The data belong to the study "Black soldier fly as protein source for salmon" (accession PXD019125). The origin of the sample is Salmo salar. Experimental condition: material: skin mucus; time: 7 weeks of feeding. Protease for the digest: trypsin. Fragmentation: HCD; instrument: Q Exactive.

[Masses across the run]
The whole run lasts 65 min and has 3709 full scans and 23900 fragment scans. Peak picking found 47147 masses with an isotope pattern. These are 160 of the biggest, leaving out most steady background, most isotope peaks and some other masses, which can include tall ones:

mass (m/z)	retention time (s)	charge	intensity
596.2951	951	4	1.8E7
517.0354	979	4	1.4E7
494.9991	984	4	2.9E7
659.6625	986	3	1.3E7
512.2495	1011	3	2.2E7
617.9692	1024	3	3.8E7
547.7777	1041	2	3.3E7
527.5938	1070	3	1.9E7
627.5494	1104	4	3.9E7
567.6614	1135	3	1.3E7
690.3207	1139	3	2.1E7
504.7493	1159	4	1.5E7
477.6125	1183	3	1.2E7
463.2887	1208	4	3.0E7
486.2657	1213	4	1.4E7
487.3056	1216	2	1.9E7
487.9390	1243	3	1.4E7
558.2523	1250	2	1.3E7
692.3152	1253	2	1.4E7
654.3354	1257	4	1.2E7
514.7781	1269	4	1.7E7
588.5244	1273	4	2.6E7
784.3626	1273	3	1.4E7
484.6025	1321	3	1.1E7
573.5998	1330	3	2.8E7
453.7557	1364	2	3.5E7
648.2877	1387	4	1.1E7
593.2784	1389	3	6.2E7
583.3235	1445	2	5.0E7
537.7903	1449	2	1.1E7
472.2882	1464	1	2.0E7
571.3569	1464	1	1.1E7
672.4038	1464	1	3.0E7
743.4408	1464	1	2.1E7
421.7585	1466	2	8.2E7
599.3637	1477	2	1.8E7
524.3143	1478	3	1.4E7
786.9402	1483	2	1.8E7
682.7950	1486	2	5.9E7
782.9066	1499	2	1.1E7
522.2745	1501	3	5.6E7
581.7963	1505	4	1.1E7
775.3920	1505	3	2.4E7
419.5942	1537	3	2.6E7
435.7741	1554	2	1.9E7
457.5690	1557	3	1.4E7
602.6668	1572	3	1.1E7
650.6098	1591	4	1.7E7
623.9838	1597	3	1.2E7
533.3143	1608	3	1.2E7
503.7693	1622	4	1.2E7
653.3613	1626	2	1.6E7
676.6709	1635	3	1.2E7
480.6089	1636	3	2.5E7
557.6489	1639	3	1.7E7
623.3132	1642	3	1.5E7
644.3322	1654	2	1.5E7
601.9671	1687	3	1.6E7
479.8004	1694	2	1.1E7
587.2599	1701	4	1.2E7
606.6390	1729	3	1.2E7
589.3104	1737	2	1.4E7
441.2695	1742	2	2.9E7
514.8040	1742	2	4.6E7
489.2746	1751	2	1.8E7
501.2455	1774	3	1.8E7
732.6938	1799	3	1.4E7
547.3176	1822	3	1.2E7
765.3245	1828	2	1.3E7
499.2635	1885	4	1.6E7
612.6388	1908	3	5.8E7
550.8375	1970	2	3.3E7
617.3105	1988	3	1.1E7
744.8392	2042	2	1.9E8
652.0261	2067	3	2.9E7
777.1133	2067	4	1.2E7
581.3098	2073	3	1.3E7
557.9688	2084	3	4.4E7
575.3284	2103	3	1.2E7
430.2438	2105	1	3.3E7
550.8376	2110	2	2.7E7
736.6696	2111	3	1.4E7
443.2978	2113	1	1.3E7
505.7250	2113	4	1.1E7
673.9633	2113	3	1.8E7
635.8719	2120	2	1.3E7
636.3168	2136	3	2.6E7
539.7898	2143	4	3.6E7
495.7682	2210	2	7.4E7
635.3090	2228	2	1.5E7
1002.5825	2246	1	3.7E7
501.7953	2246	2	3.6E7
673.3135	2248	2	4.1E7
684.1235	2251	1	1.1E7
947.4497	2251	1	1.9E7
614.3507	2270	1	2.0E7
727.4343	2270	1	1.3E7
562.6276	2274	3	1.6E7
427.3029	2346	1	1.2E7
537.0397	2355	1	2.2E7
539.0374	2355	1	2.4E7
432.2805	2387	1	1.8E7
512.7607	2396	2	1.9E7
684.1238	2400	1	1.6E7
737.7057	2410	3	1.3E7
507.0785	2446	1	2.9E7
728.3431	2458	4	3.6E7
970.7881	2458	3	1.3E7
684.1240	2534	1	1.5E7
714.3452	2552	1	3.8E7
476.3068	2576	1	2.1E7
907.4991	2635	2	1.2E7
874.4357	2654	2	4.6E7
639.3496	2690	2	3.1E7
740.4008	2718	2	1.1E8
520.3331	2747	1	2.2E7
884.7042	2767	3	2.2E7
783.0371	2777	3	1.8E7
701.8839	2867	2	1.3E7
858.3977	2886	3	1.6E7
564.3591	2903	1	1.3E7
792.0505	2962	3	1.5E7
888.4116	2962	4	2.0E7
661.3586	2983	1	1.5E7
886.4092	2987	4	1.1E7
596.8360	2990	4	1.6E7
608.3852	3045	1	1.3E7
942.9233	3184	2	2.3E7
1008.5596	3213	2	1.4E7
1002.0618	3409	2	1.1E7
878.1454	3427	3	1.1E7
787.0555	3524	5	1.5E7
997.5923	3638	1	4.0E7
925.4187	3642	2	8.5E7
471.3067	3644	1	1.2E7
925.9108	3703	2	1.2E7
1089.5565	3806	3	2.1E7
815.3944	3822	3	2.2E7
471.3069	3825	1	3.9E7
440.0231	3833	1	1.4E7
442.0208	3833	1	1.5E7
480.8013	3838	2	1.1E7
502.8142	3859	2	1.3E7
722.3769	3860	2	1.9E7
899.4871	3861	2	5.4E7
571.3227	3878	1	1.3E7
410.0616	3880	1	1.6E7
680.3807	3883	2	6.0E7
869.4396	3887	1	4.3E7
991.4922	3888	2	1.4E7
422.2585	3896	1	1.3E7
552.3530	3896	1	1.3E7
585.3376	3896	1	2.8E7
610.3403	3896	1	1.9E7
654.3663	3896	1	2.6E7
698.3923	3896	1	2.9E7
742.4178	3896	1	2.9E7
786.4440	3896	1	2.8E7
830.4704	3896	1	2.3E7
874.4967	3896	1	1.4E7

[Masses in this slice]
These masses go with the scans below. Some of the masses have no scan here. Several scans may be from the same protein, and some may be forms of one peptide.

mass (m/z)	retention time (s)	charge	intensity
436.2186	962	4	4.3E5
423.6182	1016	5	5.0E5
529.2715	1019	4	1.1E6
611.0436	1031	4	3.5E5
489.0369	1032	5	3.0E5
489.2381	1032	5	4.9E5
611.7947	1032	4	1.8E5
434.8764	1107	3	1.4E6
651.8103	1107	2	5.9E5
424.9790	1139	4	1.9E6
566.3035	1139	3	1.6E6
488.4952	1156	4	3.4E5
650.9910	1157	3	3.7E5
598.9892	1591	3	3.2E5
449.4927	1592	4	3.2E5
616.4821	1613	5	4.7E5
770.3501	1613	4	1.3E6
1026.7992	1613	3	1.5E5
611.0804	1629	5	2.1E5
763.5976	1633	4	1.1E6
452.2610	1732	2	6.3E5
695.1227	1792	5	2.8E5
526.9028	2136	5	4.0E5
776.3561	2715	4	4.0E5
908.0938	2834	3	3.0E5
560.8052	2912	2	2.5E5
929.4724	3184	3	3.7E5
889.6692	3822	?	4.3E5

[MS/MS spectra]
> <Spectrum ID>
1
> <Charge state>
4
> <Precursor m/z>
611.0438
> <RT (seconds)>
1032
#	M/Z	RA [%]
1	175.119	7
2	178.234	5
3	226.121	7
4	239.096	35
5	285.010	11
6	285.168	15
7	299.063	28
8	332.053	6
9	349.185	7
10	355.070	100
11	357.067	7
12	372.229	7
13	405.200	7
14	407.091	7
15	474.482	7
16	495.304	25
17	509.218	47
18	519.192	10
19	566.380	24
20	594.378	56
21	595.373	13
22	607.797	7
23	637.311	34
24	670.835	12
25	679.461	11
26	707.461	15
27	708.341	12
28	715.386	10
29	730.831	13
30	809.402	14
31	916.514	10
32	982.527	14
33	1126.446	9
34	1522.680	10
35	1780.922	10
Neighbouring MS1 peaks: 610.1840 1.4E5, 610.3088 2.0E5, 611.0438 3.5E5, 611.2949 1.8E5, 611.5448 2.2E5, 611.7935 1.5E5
Identified fragments:
175.119: y1 +R
349.185: y3 +SS
509.218: y4 +C[Carbamidomethyl]
637.311: y5 +K
708.341: y6 +A
809.402: y7 +T
405.200: y7++
285.168: b3 +AGR
495.304: b5 +PI
594.378: b6 +V
707.461: b7 +I
982.527: b9 +C[Carbamidomethyl]D
670.835: b12++ +KDD
566.380: a6
679.461: a7
519.192: int. C[Carbamidomethyl]DKD
Candidates:
1. AGRPIVIC[Carbamidomethyl]DKDDYETAKC[Carbamidomethyl]SSR (prob. 0.99)

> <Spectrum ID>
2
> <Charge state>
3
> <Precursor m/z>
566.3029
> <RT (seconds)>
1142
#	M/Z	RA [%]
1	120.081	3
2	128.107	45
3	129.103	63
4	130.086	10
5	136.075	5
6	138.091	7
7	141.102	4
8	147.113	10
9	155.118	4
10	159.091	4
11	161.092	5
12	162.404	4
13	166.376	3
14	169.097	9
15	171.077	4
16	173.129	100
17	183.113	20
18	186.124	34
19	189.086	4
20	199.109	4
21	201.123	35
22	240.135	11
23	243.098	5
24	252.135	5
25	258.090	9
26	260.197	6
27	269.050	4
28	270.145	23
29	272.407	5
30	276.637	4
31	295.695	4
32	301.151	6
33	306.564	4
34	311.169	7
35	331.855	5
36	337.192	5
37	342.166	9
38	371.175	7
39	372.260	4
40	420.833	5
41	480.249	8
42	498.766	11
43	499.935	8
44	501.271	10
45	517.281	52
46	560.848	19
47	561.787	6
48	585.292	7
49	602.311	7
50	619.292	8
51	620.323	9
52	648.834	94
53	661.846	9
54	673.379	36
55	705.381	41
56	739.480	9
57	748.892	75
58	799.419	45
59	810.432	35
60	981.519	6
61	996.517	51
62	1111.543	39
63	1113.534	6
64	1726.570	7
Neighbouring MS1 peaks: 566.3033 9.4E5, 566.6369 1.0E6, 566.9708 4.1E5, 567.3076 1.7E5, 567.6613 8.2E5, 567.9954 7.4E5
Identified fragments:
147.113: y1 +K
260.197: y2 +L
517.281: y4 +PC[Carbamidomethyl]
673.379: y5 +R
337.192: y5++
810.432: y6 +H
996.517: y7 +W
498.766: y7++
1111.543: y8 +D
620.323: y9++ +K
648.834: y10++ +G
705.381: y11++ +L
748.892: y12++ +S
799.419: y13++ +T
201.123: b2 +VT
129.103: y1-H2O
130.086: y1-NH3
183.113: b2-H2O
270.145: b3-H2O
173.129: a2
161.092: int. TS-CO
171.077: int. TS-H2O
186.124: int. GK
189.086: int. TS
258.090: int. PC[Carbamidomethyl]
301.151: int. GKD
371.175: int. PC[Carbamidomethyl]L
480.249: int. WHR
159.091: imm W
Candidates:
1. VTSLGKDWHRPC[Carbamidomethyl]LK (prob. 0.99)

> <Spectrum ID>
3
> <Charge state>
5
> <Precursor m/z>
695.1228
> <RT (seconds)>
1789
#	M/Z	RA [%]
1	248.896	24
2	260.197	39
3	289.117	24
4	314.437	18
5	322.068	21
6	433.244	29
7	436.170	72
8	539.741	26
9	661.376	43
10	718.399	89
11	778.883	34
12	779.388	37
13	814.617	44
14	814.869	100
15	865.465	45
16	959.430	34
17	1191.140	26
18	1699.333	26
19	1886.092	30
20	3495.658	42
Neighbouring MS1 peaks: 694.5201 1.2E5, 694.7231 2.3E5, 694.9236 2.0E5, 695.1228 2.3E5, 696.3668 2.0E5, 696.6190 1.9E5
Identified fragments:
661.376: y6
718.399: y7 +G
865.465: y8 +F
778.883: y14++
959.430: y17++ +C[Carbamidomethyl]NS
779.388: y14++ isotope
Candidates:
1. TLSAGSHAEHDGKPYC[Carbamidomethyl]NSPC[Carbamidomethyl]YSALFGPKGFGR at M+3 (prob. 0.60)

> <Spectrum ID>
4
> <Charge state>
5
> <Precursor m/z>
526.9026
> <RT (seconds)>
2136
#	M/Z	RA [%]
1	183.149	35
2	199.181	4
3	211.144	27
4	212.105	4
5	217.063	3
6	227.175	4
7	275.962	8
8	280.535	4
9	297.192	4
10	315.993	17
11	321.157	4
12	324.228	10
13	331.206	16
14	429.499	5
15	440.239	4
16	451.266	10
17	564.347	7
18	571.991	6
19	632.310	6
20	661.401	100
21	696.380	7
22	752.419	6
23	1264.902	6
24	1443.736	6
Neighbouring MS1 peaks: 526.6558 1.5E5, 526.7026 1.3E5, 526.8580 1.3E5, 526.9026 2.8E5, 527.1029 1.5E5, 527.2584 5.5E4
Identified fragments:
451.266: y3 +LYR
564.347: y4 +I
661.401: y5 +P
331.206: y5++
212.105: b3 +GGP
321.157: y2-NH3
183.149: int. PL-CO
199.181: int. LL-CO
211.144: int. PL
227.175: int. LL
324.228: int. PLL
Candidates:
1. GGPLLIGVKSDHKLSTDHIPILYR at M+1 (prob. 0.60)

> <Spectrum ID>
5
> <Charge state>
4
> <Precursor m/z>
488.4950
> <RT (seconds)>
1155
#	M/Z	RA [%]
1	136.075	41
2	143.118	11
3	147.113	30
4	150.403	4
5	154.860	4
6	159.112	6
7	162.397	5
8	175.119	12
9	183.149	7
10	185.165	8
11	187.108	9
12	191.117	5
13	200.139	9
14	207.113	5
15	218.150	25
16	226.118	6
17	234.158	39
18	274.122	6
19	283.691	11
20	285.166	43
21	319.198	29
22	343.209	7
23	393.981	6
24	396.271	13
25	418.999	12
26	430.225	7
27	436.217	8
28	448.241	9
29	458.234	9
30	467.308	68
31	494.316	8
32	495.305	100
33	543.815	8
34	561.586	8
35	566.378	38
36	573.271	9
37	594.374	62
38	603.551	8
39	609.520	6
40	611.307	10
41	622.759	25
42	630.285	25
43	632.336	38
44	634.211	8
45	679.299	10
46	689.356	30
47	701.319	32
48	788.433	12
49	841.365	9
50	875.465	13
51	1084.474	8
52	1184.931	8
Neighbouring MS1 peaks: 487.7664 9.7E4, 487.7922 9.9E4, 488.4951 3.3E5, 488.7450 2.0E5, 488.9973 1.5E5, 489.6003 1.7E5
Relative to scan 1, the neutral mass is about 490.20 Da lighter. Shared peaks include scan 1's b3, b5 and b6. Moved by the same mass: that scan's y5 to 147.113 (y1 here), y6 to 218.150 (y2 here), y7 to 319.198 (y3 here).
Identified fragments:
147.113: y1 +K
218.150: y2 +A
319.198: y3 +T
448.241: y4 +E
611.307: y5 +Y
841.365: y7 +DD
1084.474: y9 +DK
622.759: y10++ +C[Carbamidomethyl]
679.299: y11++ +I
285.166: b3 +AGR
495.305: b5 +PI
594.374: b6 +V
200.139: y2-H2O
430.225: y4-H2O
467.308: a5
566.378: a6
274.122: int. IC[Carbamidomethyl]
136.075: imm Y
Candidates:
1. AGRPIVIC[Carbamidomethyl]DKDDYETAK (prob. 0.99)

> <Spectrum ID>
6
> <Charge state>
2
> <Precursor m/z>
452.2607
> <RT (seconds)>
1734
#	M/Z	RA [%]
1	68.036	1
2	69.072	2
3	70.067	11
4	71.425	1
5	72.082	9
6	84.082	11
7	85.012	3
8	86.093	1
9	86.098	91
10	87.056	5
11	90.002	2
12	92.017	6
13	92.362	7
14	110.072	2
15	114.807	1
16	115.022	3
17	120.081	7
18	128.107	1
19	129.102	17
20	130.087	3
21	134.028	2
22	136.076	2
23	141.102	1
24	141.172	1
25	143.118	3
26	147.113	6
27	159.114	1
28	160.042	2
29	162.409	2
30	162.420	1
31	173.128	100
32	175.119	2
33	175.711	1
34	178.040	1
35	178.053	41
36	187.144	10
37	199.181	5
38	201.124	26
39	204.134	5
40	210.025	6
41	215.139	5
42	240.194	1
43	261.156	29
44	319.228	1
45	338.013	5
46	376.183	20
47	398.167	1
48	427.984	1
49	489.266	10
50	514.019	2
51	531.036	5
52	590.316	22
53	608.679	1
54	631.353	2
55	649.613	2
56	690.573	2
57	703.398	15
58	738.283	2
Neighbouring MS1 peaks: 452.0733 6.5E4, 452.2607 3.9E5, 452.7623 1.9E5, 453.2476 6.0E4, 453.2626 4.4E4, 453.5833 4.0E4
Identified fragments:
147.113: y1 +K
204.134: y2 +G
261.156: y3 +G
376.183: y4 +D
489.266: y5 +I
590.316: y6 +T
703.398: y7 +I
201.124: b2 +SL
129.102: y1-H2O
130.087: y1-NH3
173.128: a2
187.144: int. IT-CO
215.139: int. IT
84.082: imm K-NH3
86.098: imm L/I
Candidates:
1. SLITIDGGK (prob. 0.99)

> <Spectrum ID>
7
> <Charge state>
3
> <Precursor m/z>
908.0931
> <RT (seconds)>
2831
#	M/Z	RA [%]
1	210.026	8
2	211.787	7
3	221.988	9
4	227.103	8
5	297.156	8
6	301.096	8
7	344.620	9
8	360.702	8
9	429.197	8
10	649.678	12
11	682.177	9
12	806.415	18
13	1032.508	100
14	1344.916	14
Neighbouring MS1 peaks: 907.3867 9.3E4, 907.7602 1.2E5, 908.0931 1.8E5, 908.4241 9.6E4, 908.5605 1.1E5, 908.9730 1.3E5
Identified fragments:
806.415: y7
1032.508: y9 +PE
227.103: int. PE
Candidates:
1. GNYSSFMQKEIFEQPESVVNTMR at M+1 (prob. 0.60)

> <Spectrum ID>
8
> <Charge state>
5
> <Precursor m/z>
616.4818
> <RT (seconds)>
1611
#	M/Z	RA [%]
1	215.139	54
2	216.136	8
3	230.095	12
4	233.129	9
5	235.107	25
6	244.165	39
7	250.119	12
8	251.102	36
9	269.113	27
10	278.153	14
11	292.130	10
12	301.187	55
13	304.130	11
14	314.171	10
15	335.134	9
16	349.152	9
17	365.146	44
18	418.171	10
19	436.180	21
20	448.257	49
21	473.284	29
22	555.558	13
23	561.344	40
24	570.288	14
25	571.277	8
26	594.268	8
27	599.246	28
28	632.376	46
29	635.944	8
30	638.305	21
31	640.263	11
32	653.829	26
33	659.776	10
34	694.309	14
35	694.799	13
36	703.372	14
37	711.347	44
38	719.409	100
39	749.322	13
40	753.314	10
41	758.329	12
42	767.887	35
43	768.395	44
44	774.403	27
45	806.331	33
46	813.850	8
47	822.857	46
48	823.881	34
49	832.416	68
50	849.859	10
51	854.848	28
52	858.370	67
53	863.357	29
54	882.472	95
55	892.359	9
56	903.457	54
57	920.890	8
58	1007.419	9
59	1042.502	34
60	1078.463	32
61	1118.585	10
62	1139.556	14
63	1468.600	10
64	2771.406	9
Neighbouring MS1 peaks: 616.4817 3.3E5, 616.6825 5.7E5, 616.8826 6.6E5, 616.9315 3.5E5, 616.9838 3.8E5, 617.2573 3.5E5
Identified fragments:
244.165: y2 +PK
301.187: y3 +G
448.257: y4 +F
561.344: y5 +L
632.376: y6 +A
719.409: y7 +S
882.472: y8 +Y
1042.502: y9 +C[Carbamidomethyl]
1139.556: y10 +P
215.139: b2 +TL
Candidates:
1. TLSAGSHAEHDGKPYC[Carbamidomethyl]NNPC[Carbamidomethyl]YSALFGPK (prob. 0.90)

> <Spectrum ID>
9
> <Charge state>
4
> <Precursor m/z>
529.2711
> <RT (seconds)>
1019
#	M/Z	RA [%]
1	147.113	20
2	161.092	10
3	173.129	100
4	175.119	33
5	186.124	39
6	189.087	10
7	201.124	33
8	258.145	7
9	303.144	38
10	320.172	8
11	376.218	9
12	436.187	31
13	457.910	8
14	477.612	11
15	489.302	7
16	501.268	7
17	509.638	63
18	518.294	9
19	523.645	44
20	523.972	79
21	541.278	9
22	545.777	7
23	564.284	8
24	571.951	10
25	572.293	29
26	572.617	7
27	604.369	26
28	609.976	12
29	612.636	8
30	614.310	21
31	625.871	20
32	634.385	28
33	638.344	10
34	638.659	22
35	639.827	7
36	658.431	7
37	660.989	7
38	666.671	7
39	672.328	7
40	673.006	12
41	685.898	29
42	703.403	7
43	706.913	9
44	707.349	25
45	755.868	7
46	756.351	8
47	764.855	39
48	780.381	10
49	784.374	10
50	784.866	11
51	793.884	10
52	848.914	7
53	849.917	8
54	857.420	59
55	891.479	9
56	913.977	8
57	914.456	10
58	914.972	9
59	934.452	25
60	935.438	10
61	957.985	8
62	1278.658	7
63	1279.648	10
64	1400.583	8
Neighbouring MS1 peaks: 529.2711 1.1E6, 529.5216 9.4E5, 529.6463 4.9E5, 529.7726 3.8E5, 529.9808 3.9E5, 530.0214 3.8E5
Compared with scan 2, the neutral mass is about 417.17 Da heavier. The peaks in common include scan 2's b2 and y1. Shifted by that mass, divided by the ion's charge: scan 2's y4 to 934.452 (y7 here), y5++ to 545.777 (y8++ here), y7++ to 707.349 (y10++ here), y10++ to 857.420 (y13++ here).
Identified fragments:
147.113: y1 +K
436.187: y3 +C[Carbamidomethyl]E
564.284: y4 +K
934.452: y7 +PC[Carbamidomethyl]L
545.777: y8++ +R
614.310: y9++ +H
707.349: y10++ +W
764.855: y11++ +D
857.420: y13++ +GK
571.951: y13+++
638.659: y15+++ +SL
201.124: b2 +VT
258.145: y2-H2O
755.868: y11-H2O++
756.351: y11-NH3++
848.914: y13-NH3++
173.129: a2
Candidates:
1. VTSLGKDWHRPC[Carbamidomethyl]LKC[Carbamidomethyl]EK (prob. 0.99)

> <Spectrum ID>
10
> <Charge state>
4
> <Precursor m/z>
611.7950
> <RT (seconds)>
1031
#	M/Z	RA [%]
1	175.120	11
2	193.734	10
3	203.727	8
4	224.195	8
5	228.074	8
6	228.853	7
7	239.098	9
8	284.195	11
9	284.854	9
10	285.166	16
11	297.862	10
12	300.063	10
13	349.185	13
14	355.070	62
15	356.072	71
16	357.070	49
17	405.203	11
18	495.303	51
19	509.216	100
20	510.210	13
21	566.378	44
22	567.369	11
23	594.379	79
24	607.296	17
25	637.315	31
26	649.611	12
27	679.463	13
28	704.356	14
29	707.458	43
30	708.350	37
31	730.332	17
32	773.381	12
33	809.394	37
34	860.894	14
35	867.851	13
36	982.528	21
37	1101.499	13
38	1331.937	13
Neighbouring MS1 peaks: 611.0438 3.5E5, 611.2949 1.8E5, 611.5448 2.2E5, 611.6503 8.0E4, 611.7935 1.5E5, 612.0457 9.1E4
Identified fragments:
175.120: y1 +R
349.185: y3 +SS
509.216: y4 +C[Carbamidomethyl]
637.315: y5 +K
708.350: y6 +A
809.394: y7 +T
405.203: y7++
1101.499: y9 +YE
730.332: y12++ +KDD
867.851: y14++ +C[Carbamidomethyl]D
649.611: y16+++ +VI
285.166: b3 +AGR
495.303: b5 +PI
594.379: b6 +V
707.458: b7 +I
982.528: b9 +C[Carbamidomethyl]D
566.378: a6
679.463: a7
Candidates:
1. AGRPIVIC[Carbamidomethyl]DKDDYETAKC[Carbamidomethyl]SSR at M+3 (prob. 0.99)

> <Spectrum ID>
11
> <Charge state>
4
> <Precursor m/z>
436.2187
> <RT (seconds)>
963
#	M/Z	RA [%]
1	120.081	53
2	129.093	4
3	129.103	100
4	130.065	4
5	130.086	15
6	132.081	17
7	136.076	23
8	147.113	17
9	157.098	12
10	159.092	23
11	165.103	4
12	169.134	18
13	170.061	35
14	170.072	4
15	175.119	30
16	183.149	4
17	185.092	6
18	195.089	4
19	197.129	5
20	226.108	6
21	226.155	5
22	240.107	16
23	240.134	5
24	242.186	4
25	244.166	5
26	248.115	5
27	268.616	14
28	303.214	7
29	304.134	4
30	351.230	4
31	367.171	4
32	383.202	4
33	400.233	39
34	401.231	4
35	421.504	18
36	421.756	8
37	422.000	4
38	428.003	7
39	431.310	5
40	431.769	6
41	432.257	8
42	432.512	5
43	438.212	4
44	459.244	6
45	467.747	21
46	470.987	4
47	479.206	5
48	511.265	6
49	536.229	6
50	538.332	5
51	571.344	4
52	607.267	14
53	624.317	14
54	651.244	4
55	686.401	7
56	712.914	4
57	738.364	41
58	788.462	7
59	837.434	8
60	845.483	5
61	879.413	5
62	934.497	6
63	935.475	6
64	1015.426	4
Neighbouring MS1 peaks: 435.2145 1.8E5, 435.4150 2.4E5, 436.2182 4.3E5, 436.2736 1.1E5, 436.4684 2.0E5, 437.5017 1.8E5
Identified fragments:
175.119: y1 +R
400.233: y3 +PQ
624.317: y5 +SH
738.364: y6 +N
837.434: y7 +V
934.497: y8 +P
467.747: y8++
511.265: y9++ +S
383.202: y3-NH3
367.171: int. ATHG
438.212: int. VNSH
159.092: imm W
Candidates:
1. WATHGAPSPVNSHPQR (prob. 0.90)

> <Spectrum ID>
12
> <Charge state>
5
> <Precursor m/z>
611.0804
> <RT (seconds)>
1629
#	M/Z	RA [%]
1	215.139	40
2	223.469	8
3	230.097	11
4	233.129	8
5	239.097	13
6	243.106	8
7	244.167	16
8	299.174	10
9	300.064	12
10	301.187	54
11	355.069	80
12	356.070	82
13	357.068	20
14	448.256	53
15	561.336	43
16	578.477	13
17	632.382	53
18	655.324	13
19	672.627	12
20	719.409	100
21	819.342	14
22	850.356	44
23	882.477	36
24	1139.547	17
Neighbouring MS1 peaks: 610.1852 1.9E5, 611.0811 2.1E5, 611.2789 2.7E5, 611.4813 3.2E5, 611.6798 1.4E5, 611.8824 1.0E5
Identified fragments:
244.167: y2 +PK
301.187: y3 +G
448.256: y4 +F
561.336: y5 +L
632.382: y6 +A
719.409: y7 +S
882.477: y8 +Y
1139.547: y10 +PC[Carbamidomethyl]
215.139: b2 +TL
Candidates:
1. TLSAGSHAEHDGKPYC[Carbamidomethyl]NSPC[Carbamidomethyl]YSALFGPK (prob. 0.90)

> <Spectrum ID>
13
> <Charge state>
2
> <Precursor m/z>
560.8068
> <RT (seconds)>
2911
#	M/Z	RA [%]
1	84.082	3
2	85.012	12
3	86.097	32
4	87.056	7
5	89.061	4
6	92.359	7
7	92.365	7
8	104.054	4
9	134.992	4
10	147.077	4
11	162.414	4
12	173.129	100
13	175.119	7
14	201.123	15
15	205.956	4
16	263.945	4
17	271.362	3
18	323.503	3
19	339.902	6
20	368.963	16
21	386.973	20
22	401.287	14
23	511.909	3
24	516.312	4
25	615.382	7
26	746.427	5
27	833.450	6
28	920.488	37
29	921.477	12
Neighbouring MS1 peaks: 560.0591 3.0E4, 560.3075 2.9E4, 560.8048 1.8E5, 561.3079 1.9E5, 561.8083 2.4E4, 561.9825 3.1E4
Identified fragments:
175.119: y1 +R
401.287: y3 +LL
516.312: y4 +D
615.382: y5 +V
746.427: y6 +M
833.450: y7 +S
920.488: y8 +S
201.123: b2 +SL
173.129: a2
86.097: imm L/I
104.054: imm M
Candidates:
1. SLSSMVDLLR (prob. 0.98)

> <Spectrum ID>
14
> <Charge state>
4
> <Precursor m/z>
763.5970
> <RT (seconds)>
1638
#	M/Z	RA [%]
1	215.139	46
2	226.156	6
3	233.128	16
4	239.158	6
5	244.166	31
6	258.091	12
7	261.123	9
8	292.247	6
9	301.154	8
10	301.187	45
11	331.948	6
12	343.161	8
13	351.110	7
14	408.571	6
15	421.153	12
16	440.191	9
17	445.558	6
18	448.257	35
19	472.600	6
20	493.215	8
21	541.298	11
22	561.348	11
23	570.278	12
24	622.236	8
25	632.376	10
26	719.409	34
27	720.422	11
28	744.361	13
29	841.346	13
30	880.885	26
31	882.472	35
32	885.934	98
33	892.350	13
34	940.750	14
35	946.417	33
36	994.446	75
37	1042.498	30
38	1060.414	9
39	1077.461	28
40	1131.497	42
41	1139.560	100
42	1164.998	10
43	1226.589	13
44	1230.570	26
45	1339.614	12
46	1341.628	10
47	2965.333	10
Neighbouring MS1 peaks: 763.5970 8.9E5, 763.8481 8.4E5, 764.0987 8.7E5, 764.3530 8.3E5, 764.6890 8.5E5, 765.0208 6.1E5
The same neutral mass as scan 12, at another charge and at about the same time. Shared peaks include scan 12's b2, y2, y3, y4, y6, y7, y8 and y10.
Identified fragments:
244.166: y2 +PK
301.187: y3 +G
448.257: y4 +F
632.376: y6 +AL
719.409: y7 +S
882.472: y8 +Y
1042.498: y9 +C[Carbamidomethyl]
1139.560: y10 +P
570.278: y10++
1226.589: y11 +S
880.885: y15++
946.417: y26+++
215.139: b2 +TL
226.156: y2-H2O
233.128: int. PY-CO
258.091: int. PC[Carbamidomethyl]
261.123: int. PY
421.153: int. PYC[Carbamidomethyl]
Candidates:
1. TLSAGSHAEHDGKPYC[Carbamidomethyl]NSPC[Carbamidomethyl]YSALFGPK (prob. 0.90)

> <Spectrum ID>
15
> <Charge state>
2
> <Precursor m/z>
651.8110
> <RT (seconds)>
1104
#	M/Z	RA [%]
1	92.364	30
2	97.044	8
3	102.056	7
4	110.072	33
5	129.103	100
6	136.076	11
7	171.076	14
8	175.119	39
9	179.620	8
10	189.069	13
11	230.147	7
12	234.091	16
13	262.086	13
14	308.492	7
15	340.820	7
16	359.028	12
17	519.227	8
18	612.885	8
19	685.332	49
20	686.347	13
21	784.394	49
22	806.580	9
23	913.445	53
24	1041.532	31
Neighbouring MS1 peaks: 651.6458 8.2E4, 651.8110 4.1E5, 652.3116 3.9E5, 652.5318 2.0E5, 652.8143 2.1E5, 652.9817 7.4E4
Identified fragments:
175.119: y1 +R
685.332: y5
784.394: y6 +V
913.445: y7 +E
1041.532: y8 +K
262.086: b2 +C[Carbamidomethyl]T
519.227: b4 +KE
234.091: a2
102.056: imm E
136.076: imm Y
Candidates:
1. C[Carbamidomethyl]TKEVYFAER (prob. 0.99)

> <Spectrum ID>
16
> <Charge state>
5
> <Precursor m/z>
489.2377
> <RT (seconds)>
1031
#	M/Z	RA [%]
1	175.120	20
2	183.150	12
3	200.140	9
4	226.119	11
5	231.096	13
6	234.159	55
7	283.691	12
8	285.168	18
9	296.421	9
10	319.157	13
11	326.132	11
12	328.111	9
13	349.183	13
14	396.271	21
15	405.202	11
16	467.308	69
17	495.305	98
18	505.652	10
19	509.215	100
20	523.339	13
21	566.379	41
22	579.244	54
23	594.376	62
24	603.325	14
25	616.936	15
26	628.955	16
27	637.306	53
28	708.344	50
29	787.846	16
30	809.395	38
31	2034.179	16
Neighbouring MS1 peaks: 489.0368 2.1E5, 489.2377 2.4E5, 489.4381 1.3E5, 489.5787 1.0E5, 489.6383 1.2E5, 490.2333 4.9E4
Identified fragments:
175.120: y1 +R
349.183: y3 +SS
509.215: y4 +C[Carbamidomethyl]
637.306: y5 +K
319.157: y5++
708.344: y6 +A
809.395: y7 +T
405.202: y7++
787.846: y13++
285.168: b3 +AGR
495.305: b5 +PI
594.376: b6 +V
467.308: a5
566.379: a6
200.140: int. AK
231.096: int. ET
Candidates:
1. AGRPIVIC[Carbamidomethyl]DKDDYETAKC[Carbamidomethyl]SSR at M+1 (prob. 0.99)

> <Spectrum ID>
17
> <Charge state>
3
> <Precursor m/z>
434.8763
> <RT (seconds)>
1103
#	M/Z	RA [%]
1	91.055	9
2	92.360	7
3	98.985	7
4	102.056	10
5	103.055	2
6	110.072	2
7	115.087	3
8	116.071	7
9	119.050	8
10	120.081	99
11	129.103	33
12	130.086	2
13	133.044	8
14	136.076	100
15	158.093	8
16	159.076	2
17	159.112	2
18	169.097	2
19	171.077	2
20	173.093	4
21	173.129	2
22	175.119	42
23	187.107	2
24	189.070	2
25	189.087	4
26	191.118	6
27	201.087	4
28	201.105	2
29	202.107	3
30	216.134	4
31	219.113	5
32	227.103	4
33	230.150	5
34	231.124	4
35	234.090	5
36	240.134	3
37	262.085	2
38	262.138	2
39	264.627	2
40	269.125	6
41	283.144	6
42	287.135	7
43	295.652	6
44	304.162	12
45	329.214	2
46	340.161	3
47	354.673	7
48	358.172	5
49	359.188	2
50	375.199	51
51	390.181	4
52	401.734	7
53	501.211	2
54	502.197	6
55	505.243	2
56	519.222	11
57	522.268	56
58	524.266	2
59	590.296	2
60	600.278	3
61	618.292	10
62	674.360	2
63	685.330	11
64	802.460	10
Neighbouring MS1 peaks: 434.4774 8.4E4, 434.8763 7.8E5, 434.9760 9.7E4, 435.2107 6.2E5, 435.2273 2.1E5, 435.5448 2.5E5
The same neutral mass as scan 15, in a different charge state and at about the same time. Shared peaks include that scan's b2, b4, y1 and y5.
Identified fragments:
175.119: y1 +R
304.162: y2 +E
375.199: y3 +A
522.268: y4 +F
685.330: y5 +Y
262.085: b2 +C[Carbamidomethyl]T
390.181: b3 +K
519.222: b4 +E
618.292: b5 +V
158.093: y1-NH3
287.135: y2-NH3
358.172: y3-NH3
505.243: y4-NH3
501.211: b4-H2O
502.197: b4-NH3
600.278: b5-H2O
133.044: a1
234.090: a2
590.296: a5
173.093: int. AE-CO
191.118: int. FA-CO
201.087: int. AE
219.113: int. FA
230.150: int. TK
102.056: imm E
120.081: imm F
136.076: imm Y
Candidates:
1. C[Carbamidomethyl]TKEVYFAER (prob. 0.99)

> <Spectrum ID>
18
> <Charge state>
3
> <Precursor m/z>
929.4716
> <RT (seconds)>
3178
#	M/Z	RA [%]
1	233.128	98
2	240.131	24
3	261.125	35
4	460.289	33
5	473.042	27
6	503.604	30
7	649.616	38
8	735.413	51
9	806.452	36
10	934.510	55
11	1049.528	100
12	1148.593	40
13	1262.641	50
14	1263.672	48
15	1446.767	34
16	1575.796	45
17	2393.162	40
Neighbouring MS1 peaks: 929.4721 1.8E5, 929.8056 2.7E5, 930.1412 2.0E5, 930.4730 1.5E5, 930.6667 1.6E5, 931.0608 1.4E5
Identified fragments:
460.289: y4
735.413: y6 +FQ
806.452: y7 +A
934.510: y8 +Q
1049.528: y9 +D
1148.593: y10 +V
1262.641: y11 +N
1446.767: y13 +AI
1575.796: y14 +E
233.128: int. PY-CO
261.125: int. PY
Candidates:
1. SSIPYFETSAKEAINVDQAFQTIAR (prob. 0.90)

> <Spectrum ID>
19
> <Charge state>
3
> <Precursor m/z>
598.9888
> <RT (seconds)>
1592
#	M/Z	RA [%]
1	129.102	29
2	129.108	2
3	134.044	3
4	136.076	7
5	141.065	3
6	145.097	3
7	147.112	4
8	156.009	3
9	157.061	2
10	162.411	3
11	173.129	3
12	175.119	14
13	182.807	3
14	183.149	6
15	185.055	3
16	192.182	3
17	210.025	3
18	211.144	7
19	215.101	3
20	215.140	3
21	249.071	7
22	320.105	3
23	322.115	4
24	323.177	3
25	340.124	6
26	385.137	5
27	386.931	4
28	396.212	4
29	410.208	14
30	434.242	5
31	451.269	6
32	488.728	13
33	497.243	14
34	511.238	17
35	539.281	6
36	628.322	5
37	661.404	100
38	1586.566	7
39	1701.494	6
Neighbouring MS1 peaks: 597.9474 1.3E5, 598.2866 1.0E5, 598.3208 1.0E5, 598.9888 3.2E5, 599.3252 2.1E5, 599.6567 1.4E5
Identified fragments:
175.119: y1 +R
451.269: y3 +LY
661.404: y5 +PI
340.124: b3 +SDH
511.238: b9++
434.242: y3-NH3
185.055: b2-H2O
322.115: b3-H2O
183.149: int. IP-CO
211.144: int. IP
136.076: imm Y
Candidates:
1. SDHKLSTDHIPILYR (prob. 0.90)

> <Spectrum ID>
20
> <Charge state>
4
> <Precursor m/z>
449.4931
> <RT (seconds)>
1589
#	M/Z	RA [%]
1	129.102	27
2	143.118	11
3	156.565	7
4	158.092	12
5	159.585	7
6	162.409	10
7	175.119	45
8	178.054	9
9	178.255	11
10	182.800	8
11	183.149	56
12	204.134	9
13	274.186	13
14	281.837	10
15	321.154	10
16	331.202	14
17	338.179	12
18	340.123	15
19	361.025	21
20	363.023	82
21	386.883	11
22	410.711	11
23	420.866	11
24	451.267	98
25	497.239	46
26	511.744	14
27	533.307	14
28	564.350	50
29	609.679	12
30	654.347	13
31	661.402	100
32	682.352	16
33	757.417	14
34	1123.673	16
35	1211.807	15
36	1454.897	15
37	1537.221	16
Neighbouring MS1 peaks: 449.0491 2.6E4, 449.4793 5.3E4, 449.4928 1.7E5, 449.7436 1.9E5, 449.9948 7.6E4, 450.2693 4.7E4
The same neutral mass as scan 19, at another charge and at about the same time. Recurring here: scan 19's b3, y1, y3 and y5.
Identified fragments:
175.119: y1 +R
338.179: y2 +Y
451.267: y3 +L
564.350: y4 +I
661.402: y5 +P
331.202: y5++
340.123: b3 +SDH
158.092: y1-NH3
321.154: y2-NH3
Candidates:
1. SDHKLSTDHIPILYR (prob. 0.90)

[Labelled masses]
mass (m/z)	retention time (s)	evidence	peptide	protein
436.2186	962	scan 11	WATHGAPSPVNSHPQR	GFPT1
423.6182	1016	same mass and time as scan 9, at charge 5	VTSLGKDWHRPC[Carbamidomethyl]LKC[Carbamidomethyl]EK	CRIP1
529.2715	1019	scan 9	VTSLGKDWHRPC[Carbamidomethyl]LKC[Carbamidomethyl]EK	CRIP1
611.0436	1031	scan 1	AGRPIVIC[Carbamidomethyl]DKDDYETAKC[Carbamidomethyl]SSR	GFPT1
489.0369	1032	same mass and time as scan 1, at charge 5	AGRPIVIC[Carbamidomethyl]DKDDYETAKC[Carbamidomethyl]SSR	GFPT1
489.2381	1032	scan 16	AGRPIVIC[Carbamidomethyl]DKDDYETAKC[Carbamidomethyl]SSR at M+1	GFPT1
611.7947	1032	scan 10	AGRPIVIC[Carbamidomethyl]DKDDYETAKC[Carbamidomethyl]SSR at M+3	GFPT1
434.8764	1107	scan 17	C[Carbamidomethyl]TKEVYFAER	CRIP1
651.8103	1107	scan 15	C[Carbamidomethyl]TKEVYFAER	CRIP1
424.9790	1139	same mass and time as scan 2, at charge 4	VTSLGKDWHRPC[Carbamidomethyl]LK	CRIP1
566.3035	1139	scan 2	VTSLGKDWHRPC[Carbamidomethyl]LK	CRIP1
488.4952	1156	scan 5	AGRPIVIC[Carbamidomethyl]DKDDYETAK	GFPT1
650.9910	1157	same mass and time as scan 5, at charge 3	AGRPIVIC[Carbamidomethyl]DKDDYETAK	GFPT1
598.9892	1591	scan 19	SDHKLSTDHIPILYR	GFPT1
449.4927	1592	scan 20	SDHKLSTDHIPILYR	GFPT1
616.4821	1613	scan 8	TLSAGSHAEHDGKPYC[Carbamidomethyl]NNPC[Carbamidomethyl]YSALFGPK	a variant or close relative of CRIP1
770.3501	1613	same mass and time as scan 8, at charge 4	TLSAGSHAEHDGKPYC[Carbamidomethyl]NNPC[Carbamidomethyl]YSALFGPK	a variant or close relative of CRIP1
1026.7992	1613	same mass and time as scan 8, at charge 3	TLSAGSHAEHDGKPYC[Carbamidomethyl]NNPC[Carbamidomethyl]YSALFGPK	a variant or close relative of CRIP1
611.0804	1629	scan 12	TLSAGSHAEHDGKPYC[Carbamidomethyl]NSPC[Carbamidomethyl]YSALFGPK	CRIP1
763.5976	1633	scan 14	TLSAGSHAEHDGKPYC[Carbamidomethyl]NSPC[Carbamidomethyl]YSALFGPK	CRIP1
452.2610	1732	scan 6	SLITIDGGK	fabp3
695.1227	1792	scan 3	TLSAGSHAEHDGKPYC[Carbamidomethyl]NSPC[Carbamidomethyl]YSALFGPKGFGR at M+3 (uncertain)	CRIP1, if the peptide is right
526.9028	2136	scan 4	GGPLLIGVKSDHKLSTDHIPILYR at M+1 (uncertain)	GFPT1, if the peptide is right
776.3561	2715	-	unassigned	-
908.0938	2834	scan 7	GNYSSFMQKEIFEQPESVVNTMR at M+1 (uncertain)	GFPT1, if the peptide is right
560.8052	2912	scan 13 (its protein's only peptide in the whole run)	SLSSMVDLLR	NNMT (rests on one peptide)
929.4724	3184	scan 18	SSIPYFETSAKEAINVDQAFQTIAR	RAB7A
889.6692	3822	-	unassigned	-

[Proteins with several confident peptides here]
- Scans 1, 5, 10, 11, 16, 19 and 20: 4 peptides of glutamine--fructose-6-phosphate transaminase (isomerizing) (GFPT1, B5X3D1). These scans cover residues 96-111, 213-227 and 616-636 of its 684 residues. Scans 4 and 7 may belong here too.
- Scans 2, 8, 9, 12, 14, 15 and 17: 5 peptides of Cysteine-rich protein 1 (CRIP1, C0H7Q9) or of its close relatives. Scan 3 may belong here too.